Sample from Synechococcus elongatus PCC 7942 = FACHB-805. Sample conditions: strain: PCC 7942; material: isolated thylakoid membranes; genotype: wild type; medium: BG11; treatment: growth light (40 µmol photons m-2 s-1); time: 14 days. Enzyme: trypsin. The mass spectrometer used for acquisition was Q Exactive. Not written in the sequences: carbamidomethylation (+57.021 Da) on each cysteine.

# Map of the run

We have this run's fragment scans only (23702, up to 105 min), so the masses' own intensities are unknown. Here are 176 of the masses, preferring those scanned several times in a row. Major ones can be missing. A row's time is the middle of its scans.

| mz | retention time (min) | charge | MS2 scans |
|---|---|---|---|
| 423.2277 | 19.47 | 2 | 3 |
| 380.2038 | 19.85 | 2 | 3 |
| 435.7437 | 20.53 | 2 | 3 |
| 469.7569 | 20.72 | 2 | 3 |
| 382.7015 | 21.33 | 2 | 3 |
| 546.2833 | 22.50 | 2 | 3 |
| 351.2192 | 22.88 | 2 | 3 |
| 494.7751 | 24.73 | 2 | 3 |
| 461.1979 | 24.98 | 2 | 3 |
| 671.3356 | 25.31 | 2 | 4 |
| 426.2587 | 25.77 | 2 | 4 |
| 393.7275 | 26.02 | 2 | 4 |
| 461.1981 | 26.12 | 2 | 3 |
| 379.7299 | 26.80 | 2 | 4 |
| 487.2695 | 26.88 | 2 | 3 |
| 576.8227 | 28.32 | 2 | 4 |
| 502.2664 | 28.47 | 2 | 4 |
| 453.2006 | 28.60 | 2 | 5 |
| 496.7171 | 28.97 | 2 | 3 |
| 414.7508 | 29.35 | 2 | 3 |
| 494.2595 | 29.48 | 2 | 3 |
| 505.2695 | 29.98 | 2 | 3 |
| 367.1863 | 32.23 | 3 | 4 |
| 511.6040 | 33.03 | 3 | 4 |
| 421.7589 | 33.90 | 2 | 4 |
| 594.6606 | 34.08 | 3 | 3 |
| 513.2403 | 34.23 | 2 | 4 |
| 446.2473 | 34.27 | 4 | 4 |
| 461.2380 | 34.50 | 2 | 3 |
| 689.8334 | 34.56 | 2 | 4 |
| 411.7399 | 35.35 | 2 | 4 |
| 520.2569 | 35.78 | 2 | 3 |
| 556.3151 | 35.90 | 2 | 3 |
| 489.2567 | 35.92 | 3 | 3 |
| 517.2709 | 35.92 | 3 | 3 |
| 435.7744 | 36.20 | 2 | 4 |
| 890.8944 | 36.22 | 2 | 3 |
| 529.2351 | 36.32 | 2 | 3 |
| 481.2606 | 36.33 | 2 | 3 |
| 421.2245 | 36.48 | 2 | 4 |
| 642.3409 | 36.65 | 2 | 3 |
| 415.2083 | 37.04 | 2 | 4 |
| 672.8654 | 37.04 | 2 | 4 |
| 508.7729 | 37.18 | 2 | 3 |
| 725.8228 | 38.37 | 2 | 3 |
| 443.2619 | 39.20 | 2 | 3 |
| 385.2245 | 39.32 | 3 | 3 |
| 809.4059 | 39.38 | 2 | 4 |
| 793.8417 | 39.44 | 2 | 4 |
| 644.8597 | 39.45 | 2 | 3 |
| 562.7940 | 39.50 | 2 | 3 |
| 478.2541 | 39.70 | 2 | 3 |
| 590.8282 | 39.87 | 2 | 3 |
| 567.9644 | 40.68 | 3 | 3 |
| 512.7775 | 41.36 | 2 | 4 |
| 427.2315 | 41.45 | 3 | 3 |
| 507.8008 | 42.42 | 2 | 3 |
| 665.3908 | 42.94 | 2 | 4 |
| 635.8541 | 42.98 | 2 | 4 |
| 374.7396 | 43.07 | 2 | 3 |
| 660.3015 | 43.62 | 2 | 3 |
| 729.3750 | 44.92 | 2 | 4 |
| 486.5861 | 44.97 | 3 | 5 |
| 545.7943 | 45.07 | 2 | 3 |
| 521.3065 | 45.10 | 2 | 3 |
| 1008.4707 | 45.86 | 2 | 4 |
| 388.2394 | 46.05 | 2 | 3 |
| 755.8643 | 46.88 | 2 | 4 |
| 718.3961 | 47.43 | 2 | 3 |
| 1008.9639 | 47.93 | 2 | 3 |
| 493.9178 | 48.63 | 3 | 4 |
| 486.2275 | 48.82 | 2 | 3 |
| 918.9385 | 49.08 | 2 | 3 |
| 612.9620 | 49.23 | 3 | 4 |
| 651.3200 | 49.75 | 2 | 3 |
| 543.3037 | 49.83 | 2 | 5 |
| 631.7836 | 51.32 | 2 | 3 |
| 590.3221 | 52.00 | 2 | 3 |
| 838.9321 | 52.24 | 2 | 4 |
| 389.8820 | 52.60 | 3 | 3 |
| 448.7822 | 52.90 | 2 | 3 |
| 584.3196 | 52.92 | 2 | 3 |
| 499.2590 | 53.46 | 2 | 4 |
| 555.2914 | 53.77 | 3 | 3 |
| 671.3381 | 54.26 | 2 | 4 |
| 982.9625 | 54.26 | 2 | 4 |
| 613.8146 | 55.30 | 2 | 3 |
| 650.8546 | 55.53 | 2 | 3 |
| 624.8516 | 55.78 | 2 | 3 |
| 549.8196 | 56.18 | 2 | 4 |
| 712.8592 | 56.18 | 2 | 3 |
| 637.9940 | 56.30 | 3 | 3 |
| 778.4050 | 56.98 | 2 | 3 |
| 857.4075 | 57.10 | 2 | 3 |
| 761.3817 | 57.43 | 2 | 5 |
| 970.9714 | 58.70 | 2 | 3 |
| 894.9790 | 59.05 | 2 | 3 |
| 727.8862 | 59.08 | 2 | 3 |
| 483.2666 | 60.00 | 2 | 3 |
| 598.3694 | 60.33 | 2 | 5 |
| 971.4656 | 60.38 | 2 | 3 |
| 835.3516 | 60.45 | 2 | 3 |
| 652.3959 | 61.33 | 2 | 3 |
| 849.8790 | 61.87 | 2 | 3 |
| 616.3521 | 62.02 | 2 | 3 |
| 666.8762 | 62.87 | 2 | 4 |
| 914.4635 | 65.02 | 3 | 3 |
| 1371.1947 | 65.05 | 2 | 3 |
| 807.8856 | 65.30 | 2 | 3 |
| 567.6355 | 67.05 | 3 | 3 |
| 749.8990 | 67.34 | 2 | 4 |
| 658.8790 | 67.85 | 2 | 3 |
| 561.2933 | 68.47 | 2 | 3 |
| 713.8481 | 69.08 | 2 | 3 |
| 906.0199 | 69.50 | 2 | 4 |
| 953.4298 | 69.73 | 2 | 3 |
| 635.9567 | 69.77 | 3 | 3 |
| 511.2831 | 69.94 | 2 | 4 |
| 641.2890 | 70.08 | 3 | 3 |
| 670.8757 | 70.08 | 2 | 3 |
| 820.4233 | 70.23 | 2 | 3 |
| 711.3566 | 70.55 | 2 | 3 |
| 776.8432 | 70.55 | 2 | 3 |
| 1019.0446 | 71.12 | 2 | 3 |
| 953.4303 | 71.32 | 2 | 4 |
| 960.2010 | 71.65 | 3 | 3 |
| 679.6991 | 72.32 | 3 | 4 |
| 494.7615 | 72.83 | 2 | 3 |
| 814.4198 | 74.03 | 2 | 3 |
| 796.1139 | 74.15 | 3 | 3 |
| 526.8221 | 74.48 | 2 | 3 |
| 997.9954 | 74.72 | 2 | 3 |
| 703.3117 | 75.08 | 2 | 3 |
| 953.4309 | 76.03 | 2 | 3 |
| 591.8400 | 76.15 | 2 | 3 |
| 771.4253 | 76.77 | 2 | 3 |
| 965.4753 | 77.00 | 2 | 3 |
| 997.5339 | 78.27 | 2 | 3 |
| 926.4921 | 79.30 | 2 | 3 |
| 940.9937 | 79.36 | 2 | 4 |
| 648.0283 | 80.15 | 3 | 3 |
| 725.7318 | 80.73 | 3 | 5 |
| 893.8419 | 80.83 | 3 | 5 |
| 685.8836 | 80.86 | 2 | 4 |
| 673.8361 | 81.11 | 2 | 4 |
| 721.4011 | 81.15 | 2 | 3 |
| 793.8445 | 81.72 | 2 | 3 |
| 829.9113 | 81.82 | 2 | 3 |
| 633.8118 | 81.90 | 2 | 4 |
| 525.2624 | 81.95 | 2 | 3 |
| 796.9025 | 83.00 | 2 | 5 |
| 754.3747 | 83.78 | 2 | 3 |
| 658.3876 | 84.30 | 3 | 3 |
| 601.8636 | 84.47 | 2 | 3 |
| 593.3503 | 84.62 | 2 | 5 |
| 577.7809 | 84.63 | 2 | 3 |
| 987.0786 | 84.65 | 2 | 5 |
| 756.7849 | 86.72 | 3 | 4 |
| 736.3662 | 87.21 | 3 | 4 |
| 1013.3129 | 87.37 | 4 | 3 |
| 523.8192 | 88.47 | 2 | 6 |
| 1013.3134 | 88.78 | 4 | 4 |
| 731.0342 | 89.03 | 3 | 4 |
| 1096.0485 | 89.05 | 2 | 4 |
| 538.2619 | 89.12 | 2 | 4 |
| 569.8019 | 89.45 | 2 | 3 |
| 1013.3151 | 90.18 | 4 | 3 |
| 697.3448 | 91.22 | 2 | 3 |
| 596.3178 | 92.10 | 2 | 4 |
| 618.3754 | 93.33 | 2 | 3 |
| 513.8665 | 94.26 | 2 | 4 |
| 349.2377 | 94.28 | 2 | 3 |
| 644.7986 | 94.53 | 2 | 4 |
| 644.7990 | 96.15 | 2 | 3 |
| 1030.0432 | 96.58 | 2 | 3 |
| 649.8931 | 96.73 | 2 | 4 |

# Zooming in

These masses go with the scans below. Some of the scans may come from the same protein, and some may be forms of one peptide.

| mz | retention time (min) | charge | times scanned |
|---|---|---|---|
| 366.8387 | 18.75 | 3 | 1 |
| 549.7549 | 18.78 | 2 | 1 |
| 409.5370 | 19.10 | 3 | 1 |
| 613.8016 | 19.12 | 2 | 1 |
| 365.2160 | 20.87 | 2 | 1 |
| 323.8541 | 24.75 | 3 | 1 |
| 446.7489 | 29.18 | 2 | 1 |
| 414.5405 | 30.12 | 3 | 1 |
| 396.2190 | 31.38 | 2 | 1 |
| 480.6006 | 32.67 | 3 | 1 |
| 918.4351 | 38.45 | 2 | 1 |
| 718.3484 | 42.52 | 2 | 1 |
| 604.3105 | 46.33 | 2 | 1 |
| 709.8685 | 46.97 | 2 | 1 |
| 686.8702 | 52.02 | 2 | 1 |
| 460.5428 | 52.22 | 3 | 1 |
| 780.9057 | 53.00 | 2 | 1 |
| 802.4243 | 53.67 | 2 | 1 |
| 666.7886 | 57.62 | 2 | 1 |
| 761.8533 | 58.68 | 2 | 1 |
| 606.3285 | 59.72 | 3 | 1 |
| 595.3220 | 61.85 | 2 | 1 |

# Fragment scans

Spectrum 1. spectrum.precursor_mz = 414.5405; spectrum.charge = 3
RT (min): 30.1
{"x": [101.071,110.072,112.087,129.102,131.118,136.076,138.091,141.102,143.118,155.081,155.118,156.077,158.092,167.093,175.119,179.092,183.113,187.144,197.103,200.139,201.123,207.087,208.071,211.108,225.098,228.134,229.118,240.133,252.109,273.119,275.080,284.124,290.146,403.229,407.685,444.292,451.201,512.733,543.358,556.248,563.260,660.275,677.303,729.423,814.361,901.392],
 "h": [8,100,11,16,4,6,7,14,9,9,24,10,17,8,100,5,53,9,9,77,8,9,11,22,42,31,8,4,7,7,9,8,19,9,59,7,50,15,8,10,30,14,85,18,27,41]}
Peak labels:
175.119 y1 +R
290.146 y2 +D
403.229 y3 +L
563.260 y4 +C
677.303 y5 +N
814.361 y6 +H
407.685 y6^2
901.392 y7 +S
451.201 y7^2
228.134 b2 +LN
158.092 y1-NH3
273.119 y2-NH3
660.275 y5-NH3
556.248 y9-NH3^2
211.108 b2-NH3
200.139 a2
183.113 IS-H2O internal
197.103 SH-CO internal
201.123 IS internal
207.087 SH-H2O internal
225.098 SH internal
229.118 LD internal
252.109 HN internal
275.080 NC internal
110.072 imm. H
112.087 imm. R-NH3
Sequence: LNISHNCLDR
Match probability: 99%
From: Acetyl-coenzyme A synthetase (acsA, Q31NI7)

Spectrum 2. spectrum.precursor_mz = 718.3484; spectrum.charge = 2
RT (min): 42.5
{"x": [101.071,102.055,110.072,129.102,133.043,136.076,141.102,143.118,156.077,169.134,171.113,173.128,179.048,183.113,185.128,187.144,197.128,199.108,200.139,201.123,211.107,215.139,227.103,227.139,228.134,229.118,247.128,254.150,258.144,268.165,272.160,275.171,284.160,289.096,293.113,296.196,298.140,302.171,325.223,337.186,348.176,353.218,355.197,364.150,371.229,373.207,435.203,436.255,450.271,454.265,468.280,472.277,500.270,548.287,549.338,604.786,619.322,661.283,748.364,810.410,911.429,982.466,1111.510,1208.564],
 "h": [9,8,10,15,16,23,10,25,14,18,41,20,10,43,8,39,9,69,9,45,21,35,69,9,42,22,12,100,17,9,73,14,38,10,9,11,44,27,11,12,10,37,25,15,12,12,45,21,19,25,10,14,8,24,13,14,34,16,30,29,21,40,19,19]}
Peak labels:
275.171 y2 +QK
435.203 y3 +C
548.287 y4 +L
619.322 y5 +A
748.364 y6 +E
911.429 y7 +Y
982.466 y8 +A
1111.510 y9 +E
1208.564 y10 +P
604.786 y10^2
228.134 b2 +IN
129.102 y1-H2O
258.144 y2-NH3
211.107 b2-NH3
200.139 a2
298.140 PEA internal
364.150 EAY internal
661.283 PEAYEA internal
101.071 imm. Q
102.055 imm. E
133.043 imm. C(cam)
136.076 imm. Y
Sequence: INPEAYEALCQK
Match probability: 99%
From: Acetyl-coenzyme A synthetase (acsA, Q31NI7)

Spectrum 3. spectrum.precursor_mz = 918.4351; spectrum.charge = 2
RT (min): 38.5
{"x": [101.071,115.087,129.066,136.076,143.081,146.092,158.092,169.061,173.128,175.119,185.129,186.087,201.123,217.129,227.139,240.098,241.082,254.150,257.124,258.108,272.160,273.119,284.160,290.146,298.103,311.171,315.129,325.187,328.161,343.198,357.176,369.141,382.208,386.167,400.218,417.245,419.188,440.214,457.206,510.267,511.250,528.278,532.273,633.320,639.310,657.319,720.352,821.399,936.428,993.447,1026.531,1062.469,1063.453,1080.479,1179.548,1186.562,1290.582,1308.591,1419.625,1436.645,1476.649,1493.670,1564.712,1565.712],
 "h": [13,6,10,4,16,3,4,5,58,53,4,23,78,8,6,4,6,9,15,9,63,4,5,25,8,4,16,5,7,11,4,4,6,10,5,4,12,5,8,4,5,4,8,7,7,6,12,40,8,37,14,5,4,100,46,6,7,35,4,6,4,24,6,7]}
Peak labels:
175.119 y1 +R
290.146 y2 +D
419.188 y3 +E
532.273 y4 +L
633.320 y5 +T
720.352 y6 +S
821.399 y7 +T
936.428 y8 +D
993.447 y9 +G
1080.479 y10 +S
1179.548 y11 +V
1308.591 y12 +E
1436.645 y13 +Q
1493.670 y14 +G
1564.712 y15 +A
201.123 b2 +SL
272.160 b3 +A
343.198 b4 +A
400.218 b5 +G
528.278 b6 +Q
657.319 b7 +E
158.092 y1-NH3
273.119 y2-NH3
1062.469 y10-H2O
1063.453 y10-NH3
1290.582 y12-H2O
1419.625 y13-NH3
1476.649 y14-NH3
254.150 b3-H2O
325.187 b4-H2O
382.208 b5-H2O
510.267 b6-H2O
511.250 b6-NH3
639.310 b7-H2O
173.128 a2
115.087 AA-CO internal
129.066 AG internal
143.081 AA internal
185.129 LA internal
186.087 GQ internal
240.098 QE-H2O internal
257.124 AGQ internal
258.108 QE internal
315.129 GQE internal
328.161 AAGQ internal
357.176 QEV internal
386.167 AGQE internal
101.071 imm. Q
1565.712 y15 M+1
Sequence: SLAAGQEVSGDTSTLEDR
Match probability: 99%
From: Acetyl-coenzyme A synthetase (acsA, Q31NI7)

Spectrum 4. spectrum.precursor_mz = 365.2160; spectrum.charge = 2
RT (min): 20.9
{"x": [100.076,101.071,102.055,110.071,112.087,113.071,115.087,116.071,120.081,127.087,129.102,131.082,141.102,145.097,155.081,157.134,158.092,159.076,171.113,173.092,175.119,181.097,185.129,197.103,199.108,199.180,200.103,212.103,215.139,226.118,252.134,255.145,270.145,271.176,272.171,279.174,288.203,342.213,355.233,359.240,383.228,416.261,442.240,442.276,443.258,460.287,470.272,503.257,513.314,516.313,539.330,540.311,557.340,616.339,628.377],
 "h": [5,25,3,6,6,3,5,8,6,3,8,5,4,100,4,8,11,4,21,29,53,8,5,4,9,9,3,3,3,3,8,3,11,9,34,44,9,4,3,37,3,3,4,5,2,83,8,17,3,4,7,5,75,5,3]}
Peak labels:
175.119 y1 +R
288.203 y2 +I
359.240 y3 +A
460.287 y4 +T
557.340 y5 +P
279.174 y5^2
628.377 y6 +A
173.092 b2 +TA
270.145 b3 +P
158.092 y1-NH3
271.176 y2-NH3
342.213 y3-NH3
442.276 y4-H2O
443.258 y4-NH3
539.330 y5-H2O
540.311 y5-NH3
155.081 b2-H2O
252.134 b3-H2O
145.097 a2
157.134 AI-CO internal
171.113 PT-CO internal
181.097 PT-H2O internal
185.129 AI internal
199.108 PT internal
383.228 PTAI internal
112.087 imm. R-NH3
Sequence: TAPTAIR
Match probability: 99%
From: Acetyl-coenzyme A synthetase (acsA, Q31NI7)

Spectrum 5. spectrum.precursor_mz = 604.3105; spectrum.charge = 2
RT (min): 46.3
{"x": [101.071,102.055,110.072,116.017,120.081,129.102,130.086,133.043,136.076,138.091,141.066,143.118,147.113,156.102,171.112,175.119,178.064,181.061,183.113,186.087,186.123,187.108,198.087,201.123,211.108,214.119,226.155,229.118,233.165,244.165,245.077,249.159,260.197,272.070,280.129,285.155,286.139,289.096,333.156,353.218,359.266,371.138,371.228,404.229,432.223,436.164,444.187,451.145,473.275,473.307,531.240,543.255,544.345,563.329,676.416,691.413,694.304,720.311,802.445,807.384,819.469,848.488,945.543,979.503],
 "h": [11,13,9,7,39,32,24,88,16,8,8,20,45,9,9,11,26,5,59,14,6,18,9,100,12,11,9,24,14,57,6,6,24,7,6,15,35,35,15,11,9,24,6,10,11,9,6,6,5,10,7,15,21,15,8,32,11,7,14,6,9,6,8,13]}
Peak labels:
147.113 y1 +K
260.197 y2 +L
359.266 y3 +V
473.307 y4 +N
544.345 y5 +A
691.413 y6 +F
819.469 y7 +Q
979.503 y8 +C
229.118 b2 +EV
129.102 y1-H2O
130.086 y1-NH3
802.445 y7-NH3
211.108 b2-H2O
371.138 b3-H2O
102.055 a1
201.123 a2
285.155 ANV internal
333.156 FAN internal
432.223 FANV internal
436.164 CQF internal
101.071 imm. Q
120.081 imm. F
133.043 imm. C(cam)
Sequence: EVCQFANVLK
Match probability: 99%
From: Acetyl-coenzyme A synthetase (acsA, Q31NI7)

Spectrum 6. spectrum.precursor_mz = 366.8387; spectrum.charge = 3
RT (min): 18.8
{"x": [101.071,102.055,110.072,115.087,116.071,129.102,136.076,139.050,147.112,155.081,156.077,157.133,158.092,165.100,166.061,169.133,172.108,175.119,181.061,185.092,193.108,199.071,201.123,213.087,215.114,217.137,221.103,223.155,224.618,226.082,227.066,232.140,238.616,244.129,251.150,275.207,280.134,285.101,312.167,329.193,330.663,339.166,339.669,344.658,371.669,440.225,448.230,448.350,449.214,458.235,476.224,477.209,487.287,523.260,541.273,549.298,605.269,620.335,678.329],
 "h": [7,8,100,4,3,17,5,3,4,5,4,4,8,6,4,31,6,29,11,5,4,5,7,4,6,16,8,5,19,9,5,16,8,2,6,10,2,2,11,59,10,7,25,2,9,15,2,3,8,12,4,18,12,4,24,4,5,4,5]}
Peak labels:
175.119 y1 +R
232.140 y2 +G
329.193 y3 +P
165.100 y3^2
458.235 y4 +E
605.269 y5 +M(+15.99)
371.669 y6^2 +H
158.092 y1-NH3
215.114 y2-NH3
312.167 y3-NH3
440.225 y4-H2O
541.273 y5-CH4SO
678.329 y6-CH4SO
339.669 y6-CH4SO^2
226.082 b2-H2O
227.066 b2-NH3
339.166 b3-H2O
476.224 b4-H2O
477.209 b4-NH3
238.616 b4-H2O^2
101.071 a1
155.081 PG internal
223.155 IH-CO internal
251.150 IH internal
285.101 HM(+15.99) internal
102.055 imm. E
110.072 imm. H
Sequence: QDIHM(+15.99)EPGR
Match probability: 98%
From: Acetyl-coenzyme A synthetase (acsA, Q31NI7)

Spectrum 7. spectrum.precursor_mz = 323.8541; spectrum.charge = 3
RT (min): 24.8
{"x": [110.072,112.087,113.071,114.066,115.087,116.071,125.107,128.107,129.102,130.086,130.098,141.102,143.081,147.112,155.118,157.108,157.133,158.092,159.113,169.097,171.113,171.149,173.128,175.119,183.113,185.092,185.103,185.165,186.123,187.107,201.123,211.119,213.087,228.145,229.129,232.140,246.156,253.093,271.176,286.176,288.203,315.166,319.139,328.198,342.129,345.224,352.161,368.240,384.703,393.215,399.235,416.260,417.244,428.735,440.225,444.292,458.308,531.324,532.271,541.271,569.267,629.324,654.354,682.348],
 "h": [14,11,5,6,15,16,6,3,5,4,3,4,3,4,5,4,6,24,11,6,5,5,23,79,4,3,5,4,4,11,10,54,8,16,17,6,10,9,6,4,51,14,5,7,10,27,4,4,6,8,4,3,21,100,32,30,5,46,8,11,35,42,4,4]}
Peak labels:
175.119 y1 +R
288.203 y2 +I
417.244 y3 +E
532.271 y4 +D
629.324 y5 +P
315.166 y5^2
393.215 y6^2 +R
428.735 y7^2 +A
682.348 b6
157.108 y1-H2O
158.092 y1-NH3
271.176 y2-NH3
399.235 y3-H2O
384.703 y6-NH3^2
157.133 a2
654.354 a6
185.092 PD-CO internal
213.087 PD internal
228.145 AR internal
342.129 PDE internal
440.225 ARPD internal
112.087 imm. R-NH3
Sequence: IARPDEIR
Match probability: 99%
From: Acetyl-coenzyme A synthetase (acsA, Q31NI7)

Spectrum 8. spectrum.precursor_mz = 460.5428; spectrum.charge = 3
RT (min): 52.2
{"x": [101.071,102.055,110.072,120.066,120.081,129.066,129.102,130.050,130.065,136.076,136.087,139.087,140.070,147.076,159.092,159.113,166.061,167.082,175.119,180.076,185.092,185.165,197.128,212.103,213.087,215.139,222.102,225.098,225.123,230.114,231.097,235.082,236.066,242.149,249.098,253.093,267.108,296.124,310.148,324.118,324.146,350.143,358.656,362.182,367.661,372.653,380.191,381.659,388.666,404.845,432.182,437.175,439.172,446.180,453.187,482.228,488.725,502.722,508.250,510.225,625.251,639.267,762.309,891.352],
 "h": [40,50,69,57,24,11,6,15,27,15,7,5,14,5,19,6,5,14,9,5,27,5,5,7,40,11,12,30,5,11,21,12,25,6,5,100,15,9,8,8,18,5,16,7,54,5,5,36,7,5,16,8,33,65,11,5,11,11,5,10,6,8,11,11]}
Peak labels:
120.066 y1 +T
253.093 b2 +DH
439.172 b3 +W
625.251 b4 +W
762.309 b5 +H
381.659 b5^2
891.352 b6 +E
446.180 b6^2
502.722 b7^2 +L
102.055 y1-H2O
230.114 y2-H2O
231.097 y2-NH3
235.082 b2-H2O
372.653 b5-H2O^2
437.175 b6-H2O^2
225.098 a2
242.149 LQ internal
249.098 HE-H2O internal
267.108 HE internal
324.146 HW internal
362.182 HEL-H2O internal
380.191 HEL internal
453.187 WHE internal
508.250 HELQ internal
510.225 HWW internal
639.267 WWHE internal
101.071 imm. Q
110.072 imm. H
159.092 imm. W
Sequence: DHWWHELQQT
Match probability: 99%
From: Acetyl-coenzyme A synthetase (acsA, Q31NI7)

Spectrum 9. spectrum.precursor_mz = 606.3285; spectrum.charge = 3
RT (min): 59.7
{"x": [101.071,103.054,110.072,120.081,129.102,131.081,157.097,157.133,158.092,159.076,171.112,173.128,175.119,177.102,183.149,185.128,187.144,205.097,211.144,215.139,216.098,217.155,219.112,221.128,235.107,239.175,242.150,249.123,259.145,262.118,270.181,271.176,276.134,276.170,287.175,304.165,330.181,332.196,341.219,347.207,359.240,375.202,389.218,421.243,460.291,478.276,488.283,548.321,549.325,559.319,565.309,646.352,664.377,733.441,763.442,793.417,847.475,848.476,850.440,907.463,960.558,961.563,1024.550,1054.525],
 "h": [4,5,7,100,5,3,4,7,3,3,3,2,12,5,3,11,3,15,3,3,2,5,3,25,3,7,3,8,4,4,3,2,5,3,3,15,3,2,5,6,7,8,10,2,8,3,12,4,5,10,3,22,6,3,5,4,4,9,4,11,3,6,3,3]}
Peak labels:
175.119 y1 +R
359.240 y3 +AL
488.283 y4 +E
559.319 y5 +A
646.352 y6 +S
793.417 y7 +F
850.440 y8 +G
907.463 y9 +G
1054.525 y10 +F
171.112 b2 +IG
242.150 b3 +A
341.219 b4 +V
478.276 b5 +H
565.309 b6 +S
664.377 b7 +V
763.442 b8 +V
1024.550 b11 +FGG
158.092 y1-NH3
271.176 y2-NH3
131.081 SA-CO internal
157.133 AL-CO internal
159.076 SA internal
177.102 FG-CO internal
185.128 AL internal
205.097 FG internal
235.107 FS internal
262.118 FGG internal
304.165 VFG internal
110.072 imm. H
120.081 imm. F
Sequence: IGAVHSVVFGGFSAEALR
Match probability: 99%
From: Acetyl-coenzyme A synthetase (acsA, Q31NI7)

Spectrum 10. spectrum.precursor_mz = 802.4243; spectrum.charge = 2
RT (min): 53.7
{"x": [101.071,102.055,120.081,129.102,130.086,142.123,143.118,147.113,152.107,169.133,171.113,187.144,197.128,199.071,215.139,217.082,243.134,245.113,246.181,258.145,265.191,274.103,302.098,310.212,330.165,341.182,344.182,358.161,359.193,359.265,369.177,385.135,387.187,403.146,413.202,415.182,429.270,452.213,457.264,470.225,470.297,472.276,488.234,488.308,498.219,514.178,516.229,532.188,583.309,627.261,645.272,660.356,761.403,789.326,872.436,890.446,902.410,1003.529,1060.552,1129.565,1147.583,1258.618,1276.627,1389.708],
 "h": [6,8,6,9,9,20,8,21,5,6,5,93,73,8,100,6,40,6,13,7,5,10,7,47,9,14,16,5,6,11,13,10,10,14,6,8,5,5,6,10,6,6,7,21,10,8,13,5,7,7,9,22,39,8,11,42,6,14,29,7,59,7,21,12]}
Peak labels:
147.113 y1 +K
246.181 y2 +V
359.265 y3 +L
488.308 y4 +E
660.356 y6 +GD
761.403 y7 +T
890.446 y8 +E
1003.529 y9 +I
1060.552 y10 +G
1147.583 y11 +S
1276.627 y12 +E
1389.708 y13 +L
215.139 b2 +IT
457.264 b4 +LE
129.102 y1-H2O
130.086 y1-NH3
470.297 y4-H2O
872.436 y8-H2O
1129.565 y11-H2O
1258.618 y12-H2O
197.128 b2-H2O
310.212 b3-H2O
583.309 b6-H2O
187.144 a2
429.270 a4
143.118 GI-CO internal
171.113 GI internal
199.071 ES-H2O internal
217.082 ES internal
243.134 LE internal
258.145 SGI internal
274.103 ESG internal
302.098 GDE internal
330.165 LES internal
344.182 TLE internal
358.161 DEL internal
387.187 LESG internal
403.146 ETGD internal
415.182 GDEL internal
102.055 imm. E
Sequence: ITLESGIETGDELVK
Match probability: 99%
From: Acetyl-coenzyme A synthetase (acsA, Q31NI7)

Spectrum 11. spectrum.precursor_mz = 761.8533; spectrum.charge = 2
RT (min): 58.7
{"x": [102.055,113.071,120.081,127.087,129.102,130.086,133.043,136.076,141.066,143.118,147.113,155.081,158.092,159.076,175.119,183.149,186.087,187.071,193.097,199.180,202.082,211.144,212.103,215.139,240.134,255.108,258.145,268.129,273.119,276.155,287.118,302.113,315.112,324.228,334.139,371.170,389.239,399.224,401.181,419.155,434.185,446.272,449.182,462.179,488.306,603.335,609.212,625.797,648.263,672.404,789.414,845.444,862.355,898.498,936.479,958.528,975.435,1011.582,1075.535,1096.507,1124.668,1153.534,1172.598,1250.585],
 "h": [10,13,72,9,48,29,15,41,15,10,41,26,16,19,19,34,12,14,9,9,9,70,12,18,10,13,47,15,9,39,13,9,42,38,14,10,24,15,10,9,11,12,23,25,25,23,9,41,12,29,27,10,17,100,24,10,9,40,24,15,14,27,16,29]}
Peak labels:
147.113 y1 +K
276.155 y2 +E
389.239 y3 +I
488.306 y4 +V
603.335 y5 +D
789.414 y6 +W
936.479 y7 +F
1096.507 y8 +C
1153.534 y9 +G
1250.585 y10 +P
625.797 y10^2
159.076 b2 +AS
273.119 b3 +N
129.102 y1-H2O
130.086 y1-NH3
258.145 y2-H2O
141.066 b2-H2O
255.108 b3-H2O
315.112 PGC internal
401.181 WDV internal
449.182 FWD internal
462.179 PGCF internal
609.212 CFWD internal
648.263 PGCFW internal
102.055 imm. E
120.081 imm. F
133.043 imm. C(cam)
Sequence: ASNPGCFWDVIEK
Match probability: 99%
From: Acetyl-coenzyme A synthetase (acsA, Q31NI7)

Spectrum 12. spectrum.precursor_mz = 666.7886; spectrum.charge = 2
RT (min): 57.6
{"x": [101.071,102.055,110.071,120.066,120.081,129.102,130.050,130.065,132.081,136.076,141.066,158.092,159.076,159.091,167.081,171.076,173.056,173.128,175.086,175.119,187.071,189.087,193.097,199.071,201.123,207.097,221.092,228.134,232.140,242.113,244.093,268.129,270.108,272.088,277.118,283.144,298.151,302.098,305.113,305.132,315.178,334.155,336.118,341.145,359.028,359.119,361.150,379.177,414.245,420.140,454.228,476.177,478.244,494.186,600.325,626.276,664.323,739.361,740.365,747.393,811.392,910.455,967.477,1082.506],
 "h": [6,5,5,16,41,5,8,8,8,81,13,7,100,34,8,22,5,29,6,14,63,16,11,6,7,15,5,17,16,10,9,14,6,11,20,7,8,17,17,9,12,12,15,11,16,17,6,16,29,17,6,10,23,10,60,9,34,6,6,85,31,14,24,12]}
Peak labels:
175.119 y1 +R
232.140 y2 +G
379.177 y3 +M(+15.99)
478.244 y4 +V
664.323 y5 +W
811.392 y6 +F
187.071 b2 +DA
302.098 b3 +D
359.119 b4 +G
158.092 y1-NH3
315.178 y3-CH4SO
414.245 y4-CH4SO
600.325 y5-CH4SO
747.393 y6-CH4SO
910.455 y7-CH4SO
967.477 y8-CH4SO
1082.506 y9-CH4SO
159.076 a2
173.056 DG internal
193.097 GY-CO internal
221.092 GY internal
244.093 ADG internal
334.155 FW internal
336.118 DGY internal
120.081 imm. F
136.076 imm. Y
159.091 imm. W
Sequence: DADGYFWVM(+15.99)GR
Match probability: 99%
From: Acetyl-coenzyme A synthetase (acsA, Q31NI7)

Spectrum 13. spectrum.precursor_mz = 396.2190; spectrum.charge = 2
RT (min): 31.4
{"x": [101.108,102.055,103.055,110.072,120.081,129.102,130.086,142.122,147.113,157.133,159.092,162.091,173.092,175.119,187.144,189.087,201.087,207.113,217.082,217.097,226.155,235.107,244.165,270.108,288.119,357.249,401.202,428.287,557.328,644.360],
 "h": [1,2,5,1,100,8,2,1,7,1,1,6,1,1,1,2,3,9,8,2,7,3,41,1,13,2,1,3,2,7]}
Peak labels:
147.113 y1 +K
244.165 y2 +P
357.249 y3 +L
428.287 y4 +A
557.328 y5 +E
644.360 y6 +S
235.107 b2 +FS
129.102 y1-H2O
130.086 y1-NH3
226.155 y2-H2O
217.097 b2-H2O
207.113 a2
173.092 EA-CO internal
189.087 SE-CO internal
201.087 EA internal
217.082 SE internal
270.108 SEA-H2O internal
288.119 SEA internal
401.202 SEAL internal
101.108 imm. K
102.055 imm. E
120.081 imm. F
Sequence: FSEALPK
Match probability: 99%
From: Acetyl-coenzyme A synthetase (acsA, Q31NI7)

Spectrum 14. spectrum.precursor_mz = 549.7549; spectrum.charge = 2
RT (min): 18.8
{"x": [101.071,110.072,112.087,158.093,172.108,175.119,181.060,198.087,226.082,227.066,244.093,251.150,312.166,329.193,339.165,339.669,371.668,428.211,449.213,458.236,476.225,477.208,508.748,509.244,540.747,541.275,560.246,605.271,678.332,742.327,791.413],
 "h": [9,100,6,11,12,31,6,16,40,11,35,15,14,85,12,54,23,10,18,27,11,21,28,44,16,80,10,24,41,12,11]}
The same neutral mass as scan 6, at another charge and at about the same time. Shared peaks include that scan's y1, y3, y4, y5 and y6^2.
Peak labels:
175.119 y1 +R
329.193 y3 +PG
458.236 y4 +E
605.271 y5 +M(+15.99)
742.327 y6 +H
371.668 y6^2
428.211 y7^2 +I
244.093 b2 +QD
158.093 y1-NH3
312.166 y3-NH3
541.275 y5-CH4SO
678.332 y6-CH4SO
339.669 y6-CH4SO^2
791.413 y7-CH4SO
226.082 b2-H2O
227.066 b2-NH3
339.165 b3-H2O
476.225 b4-H2O
477.208 b4-NH3
101.071 a1
540.747 precursor-H2O^2
251.150 IH internal
110.072 imm. H
112.087 imm. R-NH3
Sequence: QDIHM(+15.99)EPGR
Match probability: 98%
From: Acetyl-coenzyme A synthetase (acsA, Q31NI7)

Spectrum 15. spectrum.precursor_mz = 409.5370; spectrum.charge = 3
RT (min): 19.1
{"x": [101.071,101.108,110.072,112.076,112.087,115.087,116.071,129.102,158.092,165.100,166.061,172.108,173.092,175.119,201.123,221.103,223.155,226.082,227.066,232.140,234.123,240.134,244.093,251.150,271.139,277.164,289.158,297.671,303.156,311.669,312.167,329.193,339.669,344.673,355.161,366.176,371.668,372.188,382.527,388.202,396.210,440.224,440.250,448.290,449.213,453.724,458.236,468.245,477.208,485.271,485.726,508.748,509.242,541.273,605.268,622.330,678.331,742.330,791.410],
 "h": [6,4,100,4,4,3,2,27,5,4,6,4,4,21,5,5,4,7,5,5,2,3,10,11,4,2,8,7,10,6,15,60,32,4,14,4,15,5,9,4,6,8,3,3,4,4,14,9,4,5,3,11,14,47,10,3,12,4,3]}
Compared with scan 14, the neutral mass is about 128.09 Da heavier. Shared peaks include scan 14's y1, y3, y4, y5, y6 and y6^2. Moved by the same mass: that scan's b2 to 372.188 (b3 here).
Peak labels:
175.119 y1 +R
232.140 y2 +G
329.193 y3 +P
165.100 y3^2
458.236 y4 +E
605.268 y5 +M(+15.99)
742.330 y6 +H
371.668 y6^2
485.726 y8^2 +DI
372.188 b3 +KQD
485.271 b4 +I
622.330 b5 +H
311.669 b5^2
158.092 y1-NH3
312.167 y3-NH3
440.224 y4-H2O
541.273 y5-CH4SO
678.331 y6-CH4SO
339.669 y6-CH4SO^2
791.410 y7-CH4SO
453.724 y8-CH4SO^2
477.208 y8-NH3^2
240.134 b2-NH3
355.161 b3-NH3
468.245 b4-NH3
303.156 b5-NH3^2
101.108 a1
388.202 precursor-CH4SO^3
223.155 IH-CO internal
244.093 QD internal
251.150 IH internal
366.176 DIH internal
101.071 imm. Q
110.072 imm. H
112.087 imm. R-NH3
Sequence: KQDIHM(+15.99)EPGR
Match probability: 99%
From: Acetyl-coenzyme A synthetase (acsA, Q31NI7)

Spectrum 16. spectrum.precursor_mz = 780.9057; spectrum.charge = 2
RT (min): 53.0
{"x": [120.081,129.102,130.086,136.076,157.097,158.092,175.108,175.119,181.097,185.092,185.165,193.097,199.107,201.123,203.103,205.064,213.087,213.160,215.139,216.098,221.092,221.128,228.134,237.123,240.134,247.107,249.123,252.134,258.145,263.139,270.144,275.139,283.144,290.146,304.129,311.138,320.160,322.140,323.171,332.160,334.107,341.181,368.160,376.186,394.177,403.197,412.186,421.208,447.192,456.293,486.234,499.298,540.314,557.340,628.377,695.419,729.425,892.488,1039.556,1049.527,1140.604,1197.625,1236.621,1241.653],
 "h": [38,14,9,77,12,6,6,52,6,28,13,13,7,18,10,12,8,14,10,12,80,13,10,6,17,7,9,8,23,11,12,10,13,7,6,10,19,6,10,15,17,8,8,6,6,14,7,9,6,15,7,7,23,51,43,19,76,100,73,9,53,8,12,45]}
Against scan 4, the neutral mass is about 831.38 Da heavier. The peaks in common include scan 4's y1, y5 and y6.
Peak labels:
175.119 y1 +R
557.340 y5
628.377 y6 +A
729.425 y7 +T
892.488 y8 +Y
1039.556 y9 +F
1140.604 y10 +T
1241.653 y11 +T
221.092 b2 +YG
320.160 b3 +V
421.208 b4 +T
158.092 y1-NH3
540.314 y5-NH3
403.197 b4-H2O
193.097 a2
129.102 GV-CO internal
157.097 GV internal
175.108 TT-CO internal
181.097 PT-H2O internal
185.092 TT-H2O internal
199.107 PT internal
201.123 VT internal
203.103 TT internal
221.128 TF-CO internal
240.134 GVT-H2O internal
249.123 TF internal
252.134 TAP-H2O internal
258.145 GVT internal
270.144 TAP internal
283.144 FY-CO internal
311.138 FY internal
341.181 APTA internal
394.177 TFY-H2O internal
412.186 TFY internal
120.081 imm. F
136.076 imm. Y
Sequence: YGVTTFYTAPTAIR
Match probability: 99%
From: Acetyl-coenzyme A synthetase (acsA, Q31NI7)

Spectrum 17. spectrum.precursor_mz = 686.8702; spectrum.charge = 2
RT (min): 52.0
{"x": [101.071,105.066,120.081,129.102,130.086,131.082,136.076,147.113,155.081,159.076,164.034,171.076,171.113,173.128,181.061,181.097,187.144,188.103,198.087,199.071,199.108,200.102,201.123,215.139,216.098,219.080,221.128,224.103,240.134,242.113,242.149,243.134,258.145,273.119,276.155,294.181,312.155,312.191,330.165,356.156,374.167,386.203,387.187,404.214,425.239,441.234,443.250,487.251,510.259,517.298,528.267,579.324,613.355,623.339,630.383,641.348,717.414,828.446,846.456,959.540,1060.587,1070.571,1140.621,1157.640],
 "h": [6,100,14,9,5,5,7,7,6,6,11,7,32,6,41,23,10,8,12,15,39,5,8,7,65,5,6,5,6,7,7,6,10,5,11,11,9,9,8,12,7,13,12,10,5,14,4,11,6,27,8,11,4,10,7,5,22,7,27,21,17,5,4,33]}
Peak labels:
147.113 y1 +K
276.155 y2 +E
404.214 y3 +Q
517.298 y4 +L
630.383 y5 +I
717.414 y6 +S
846.456 y7 +E
959.540 y8 +I
1060.587 y9 +T
1157.640 y10 +P
579.324 y10^2
216.098 b2 +SQ
129.102 y1-H2O
130.086 y1-NH3
258.145 y2-H2O
386.203 y3-H2O
387.187 y3-NH3
613.355 y5-NH3
828.446 y7-H2O
1140.621 y10-NH3
198.087 b2-H2O
199.071 b2-NH3
510.259 b5-NH3
188.103 a2
171.113 PT-CO internal
173.128 SI-CO internal
181.097 PT-H2O internal
187.144 TI-CO internal
199.108 PT internal
201.123 SI internal
215.139 TI internal
242.149 LQ internal
243.134 IE internal
294.181 PTI-H2O internal
312.155 IES-H2O internal
312.191 PTI internal
330.165 IES internal
441.234 PTIE internal
443.250 IESI internal
528.267 PTIES internal
641.348 PTIESI internal
101.071 imm. Q
Sequence: SQPTIESILQEK
Match probability: 99%
From: Acetyl-coenzyme A synthetase (acsA, Q31NI7)

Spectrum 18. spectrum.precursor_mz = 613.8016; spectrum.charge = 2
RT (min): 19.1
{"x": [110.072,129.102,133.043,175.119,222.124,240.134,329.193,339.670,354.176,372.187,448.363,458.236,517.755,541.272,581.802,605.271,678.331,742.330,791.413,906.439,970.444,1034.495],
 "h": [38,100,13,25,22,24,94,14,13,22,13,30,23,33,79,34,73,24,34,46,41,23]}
Same neutral mass as scan 15, at another charge and at about the same time. Recurring here: scan 15's b3, y1, y3, y4, y5 and y6.
Peak labels:
175.119 y1 +R
329.193 y3 +PG
458.236 y4 +E
605.271 y5 +M(+15.99)
742.330 y6 +H
970.444 y8 +DI
372.187 b3 +KQD
541.272 y5-CH4SO
678.331 y6-CH4SO
791.413 y7-CH4SO
906.439 y8-CH4SO
1034.495 y9-CH4SO
240.134 b2-NH3
354.176 b3-H2O
581.802 precursor-CH4SO^2
110.072 imm. H
Sequence: KQDIHM(+15.99)EPGR
Match probability: 99%
From: Acetyl-coenzyme A synthetase (acsA, Q31NI7)

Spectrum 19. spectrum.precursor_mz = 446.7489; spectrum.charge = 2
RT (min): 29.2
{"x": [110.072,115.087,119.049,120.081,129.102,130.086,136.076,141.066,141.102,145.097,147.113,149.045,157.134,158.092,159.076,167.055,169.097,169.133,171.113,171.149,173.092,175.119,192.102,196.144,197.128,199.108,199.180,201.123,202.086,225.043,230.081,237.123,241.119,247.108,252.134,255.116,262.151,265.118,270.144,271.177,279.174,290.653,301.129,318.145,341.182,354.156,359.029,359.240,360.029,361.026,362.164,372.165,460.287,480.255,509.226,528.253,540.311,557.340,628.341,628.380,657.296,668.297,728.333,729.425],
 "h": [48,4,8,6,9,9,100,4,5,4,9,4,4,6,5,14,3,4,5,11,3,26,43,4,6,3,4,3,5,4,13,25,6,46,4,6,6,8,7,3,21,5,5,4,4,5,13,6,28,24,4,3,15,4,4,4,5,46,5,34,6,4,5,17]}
Against scan 4, the neutral mass is about 163.07 Da heavier. Recurring here: that scan's y1, y3, y4, y5, y5^2 and y6.
Peak labels:
175.119 y1 +R
359.240 y3 +AI
460.287 y4 +T
557.340 y5 +P
279.174 y5^2
628.380 y6 +A
729.425 y7 +T
265.118 b2 +YT
158.092 y1-NH3
271.177 y2-NH3
540.311 y5-NH3
247.108 b2-H2O
318.145 b3-H2O
237.123 a2
141.102 AP-CO internal
145.097 TA-CO internal
169.097 AP internal
171.113 PT-CO internal
173.092 TA internal
199.108 PT internal
252.134 TAP-H2O internal
270.144 TAP internal
341.182 APTA internal
136.076 imm. Y
Sequence: YTAPTAIR
Match probability: 99%
From: Acetyl-coenzyme A synthetase (acsA, Q31NI7)

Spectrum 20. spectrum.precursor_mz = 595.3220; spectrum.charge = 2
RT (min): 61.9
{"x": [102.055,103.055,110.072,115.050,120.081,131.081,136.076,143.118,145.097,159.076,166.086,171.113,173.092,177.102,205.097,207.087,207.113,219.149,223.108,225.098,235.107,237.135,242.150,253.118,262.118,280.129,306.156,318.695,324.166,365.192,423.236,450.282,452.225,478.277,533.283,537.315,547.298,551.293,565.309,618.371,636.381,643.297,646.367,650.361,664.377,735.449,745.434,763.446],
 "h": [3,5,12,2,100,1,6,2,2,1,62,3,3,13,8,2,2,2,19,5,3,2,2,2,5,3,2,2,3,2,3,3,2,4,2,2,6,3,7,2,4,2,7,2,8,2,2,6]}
Relative to scan 9, this peptide measures about 627.33 Da lighter. Recurring here: that scan's b2, b3, b5, b6, b7 and b8. Shifted by that mass: that scan's y7 to 166.086 (y1 here), y8 to 223.108 (y2 here), y9 to 280.129 (y3 here).
Peak labels:
166.086 y1 +F
223.108 y2 +G
280.129 y3 +G
171.113 b2 +IG
242.150 b3 +A
478.277 b5 +VH
565.309 b6 +S
664.377 b7 +V
763.446 b8 +V
205.097 y2-H2O
262.118 y3-H2O
547.298 b6-H2O
646.367 b7-H2O
745.434 b8-H2O
143.118 a2
450.282 a5
537.315 a6
636.381 a7
735.449 a8
115.050 GG internal
207.087 HS-H2O internal
225.098 HS internal
237.135 VH internal
306.156 VHS-H2O internal
324.166 VHS internal
365.192 GAVH internal
423.236 VHSV internal
110.072 imm. H
120.081 imm. F
Sequence: IGAVHSVVFGGF
Match probability: 99%
From: Acetyl-coenzyme A synthetase (acsA, Q31NI7)

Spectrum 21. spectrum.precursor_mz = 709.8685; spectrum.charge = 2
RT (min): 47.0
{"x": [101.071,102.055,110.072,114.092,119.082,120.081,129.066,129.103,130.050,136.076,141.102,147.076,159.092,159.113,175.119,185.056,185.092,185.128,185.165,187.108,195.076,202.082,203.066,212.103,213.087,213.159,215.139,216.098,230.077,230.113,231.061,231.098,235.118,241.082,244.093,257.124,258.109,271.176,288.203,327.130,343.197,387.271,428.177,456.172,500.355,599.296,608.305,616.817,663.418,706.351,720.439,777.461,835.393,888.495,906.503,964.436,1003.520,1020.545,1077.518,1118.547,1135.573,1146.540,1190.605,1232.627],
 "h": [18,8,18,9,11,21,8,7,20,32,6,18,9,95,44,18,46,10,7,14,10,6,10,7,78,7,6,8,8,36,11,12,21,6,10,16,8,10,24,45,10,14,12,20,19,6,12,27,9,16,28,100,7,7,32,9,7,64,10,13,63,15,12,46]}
Peak labels:
175.119 y1 +R
288.203 y2 +I
387.271 y3 +V
500.355 y4 +L
663.418 y5 +Y
720.439 y6 +G
777.461 y7 +G
906.503 y8 +E
1020.545 y9 +N
1135.573 y10 +D
1232.627 y11 +P
616.817 y11^2
187.108 b2 +SV
271.176 y2-NH3
888.495 y8-H2O
1003.520 y9-NH3
1118.547 y10-NH3
608.305 y11-NH3^2
159.113 a2
185.092 PD-CO internal
185.165 LV-CO internal
202.082 DN-CO internal
213.087 PD internal
213.159 LV internal
216.098 NE-CO internal
230.077 DN internal
244.093 NE internal
327.130 PDN internal
456.172 PDNE internal
102.055 imm. E
136.076 imm. Y
Sequence: SVPDNEGGYLVIR
Match probability: 99%
From: Acetyl-coenzyme A synthetase (acsA, Q31NI7)

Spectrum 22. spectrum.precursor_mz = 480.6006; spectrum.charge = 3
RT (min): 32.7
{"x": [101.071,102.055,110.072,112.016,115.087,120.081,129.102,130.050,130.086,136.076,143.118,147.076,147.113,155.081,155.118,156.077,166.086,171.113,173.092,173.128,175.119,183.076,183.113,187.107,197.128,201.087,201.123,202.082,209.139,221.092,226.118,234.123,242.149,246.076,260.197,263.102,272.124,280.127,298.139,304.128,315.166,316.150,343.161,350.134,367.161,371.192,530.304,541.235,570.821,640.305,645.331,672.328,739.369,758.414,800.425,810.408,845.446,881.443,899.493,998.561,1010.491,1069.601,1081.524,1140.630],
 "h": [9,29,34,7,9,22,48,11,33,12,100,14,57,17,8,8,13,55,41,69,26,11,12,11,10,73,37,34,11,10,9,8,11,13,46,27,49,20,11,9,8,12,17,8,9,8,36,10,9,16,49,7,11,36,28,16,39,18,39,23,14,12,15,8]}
Peak labels:
147.113 y1 +K
260.197 y2 +L
800.425 y7
899.493 y8 +V
998.561 y9 +V
1069.601 y10 +A
1140.630 y11 +A
570.821 y11^2
171.113 b2 +VA
371.192 b4 +EA
129.102 y1-H2O
130.086 y1-NH3
143.118 a2
242.149 AAV internal
272.124 AEA internal
343.161 AEAA internal
102.055 imm. E
Sequence: VAEAAVVGRPDDLK
Match probability: 99%
From: Acetyl-coenzyme A synthetase (acsA, Q31NI7)

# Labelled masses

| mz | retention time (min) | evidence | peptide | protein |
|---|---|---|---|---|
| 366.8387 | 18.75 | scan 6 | QDIHM(+15.99)EPGR | acsA |
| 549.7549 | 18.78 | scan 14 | QDIHM(+15.99)EPGR | acsA |
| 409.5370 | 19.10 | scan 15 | KQDIHM(+15.99)EPGR | acsA |
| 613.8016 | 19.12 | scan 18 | KQDIHM(+15.99)EPGR | acsA |
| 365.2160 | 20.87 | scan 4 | TAPTAIR | acsA |
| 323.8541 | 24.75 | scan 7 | IARPDEIR | acsA |
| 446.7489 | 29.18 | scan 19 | YTAPTAIR | acsA |
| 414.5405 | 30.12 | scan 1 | LNISHNCLDR | acsA |
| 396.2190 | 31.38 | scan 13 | FSEALPK | acsA |
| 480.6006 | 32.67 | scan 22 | VAEAAVVGRPDDLK | acsA |
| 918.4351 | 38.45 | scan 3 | SLAAGQEVSGDTSTLEDR | acsA |
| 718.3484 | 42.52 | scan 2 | INPEAYEALCQK | acsA |
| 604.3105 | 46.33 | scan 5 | EVCQFANVLK | acsA |
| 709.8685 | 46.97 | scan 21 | SVPDNEGGYLVIR | acsA |
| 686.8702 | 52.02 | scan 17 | SQPTIESILQEK | acsA |
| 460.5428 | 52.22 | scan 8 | DHWWHELQQT | acsA |
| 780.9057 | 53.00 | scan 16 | YGVTTFYTAPTAIR | acsA |
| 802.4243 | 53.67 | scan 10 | ITLESGIETGDELVK | acsA |
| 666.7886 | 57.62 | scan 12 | DADGYFWVM(+15.99)GR | acsA |
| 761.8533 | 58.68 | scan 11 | ASNPGCFWDVIEK | acsA |
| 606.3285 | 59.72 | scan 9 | IGAVHSVVFGGFSAEALR | acsA |
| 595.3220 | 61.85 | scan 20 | IGAVHSVVFGGF | acsA |

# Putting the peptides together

- Scans 1, 2, 3, 4, 5, 6, 7, 8, 9, 10, 11, 12, 13, 14, 15, 16, 17, 18, 19, 20, 21 and 22: 20 peptides of Acetyl-coenzyme A synthetase (acsA, Q31NI7). These scans cover residues 2-13, 28-39, 82-91, 123-132, 162-179, 231-250, 343-369, 462-474, 517-527, 554-567, 575-589, 602-616 and 629-646 of its 656 residues.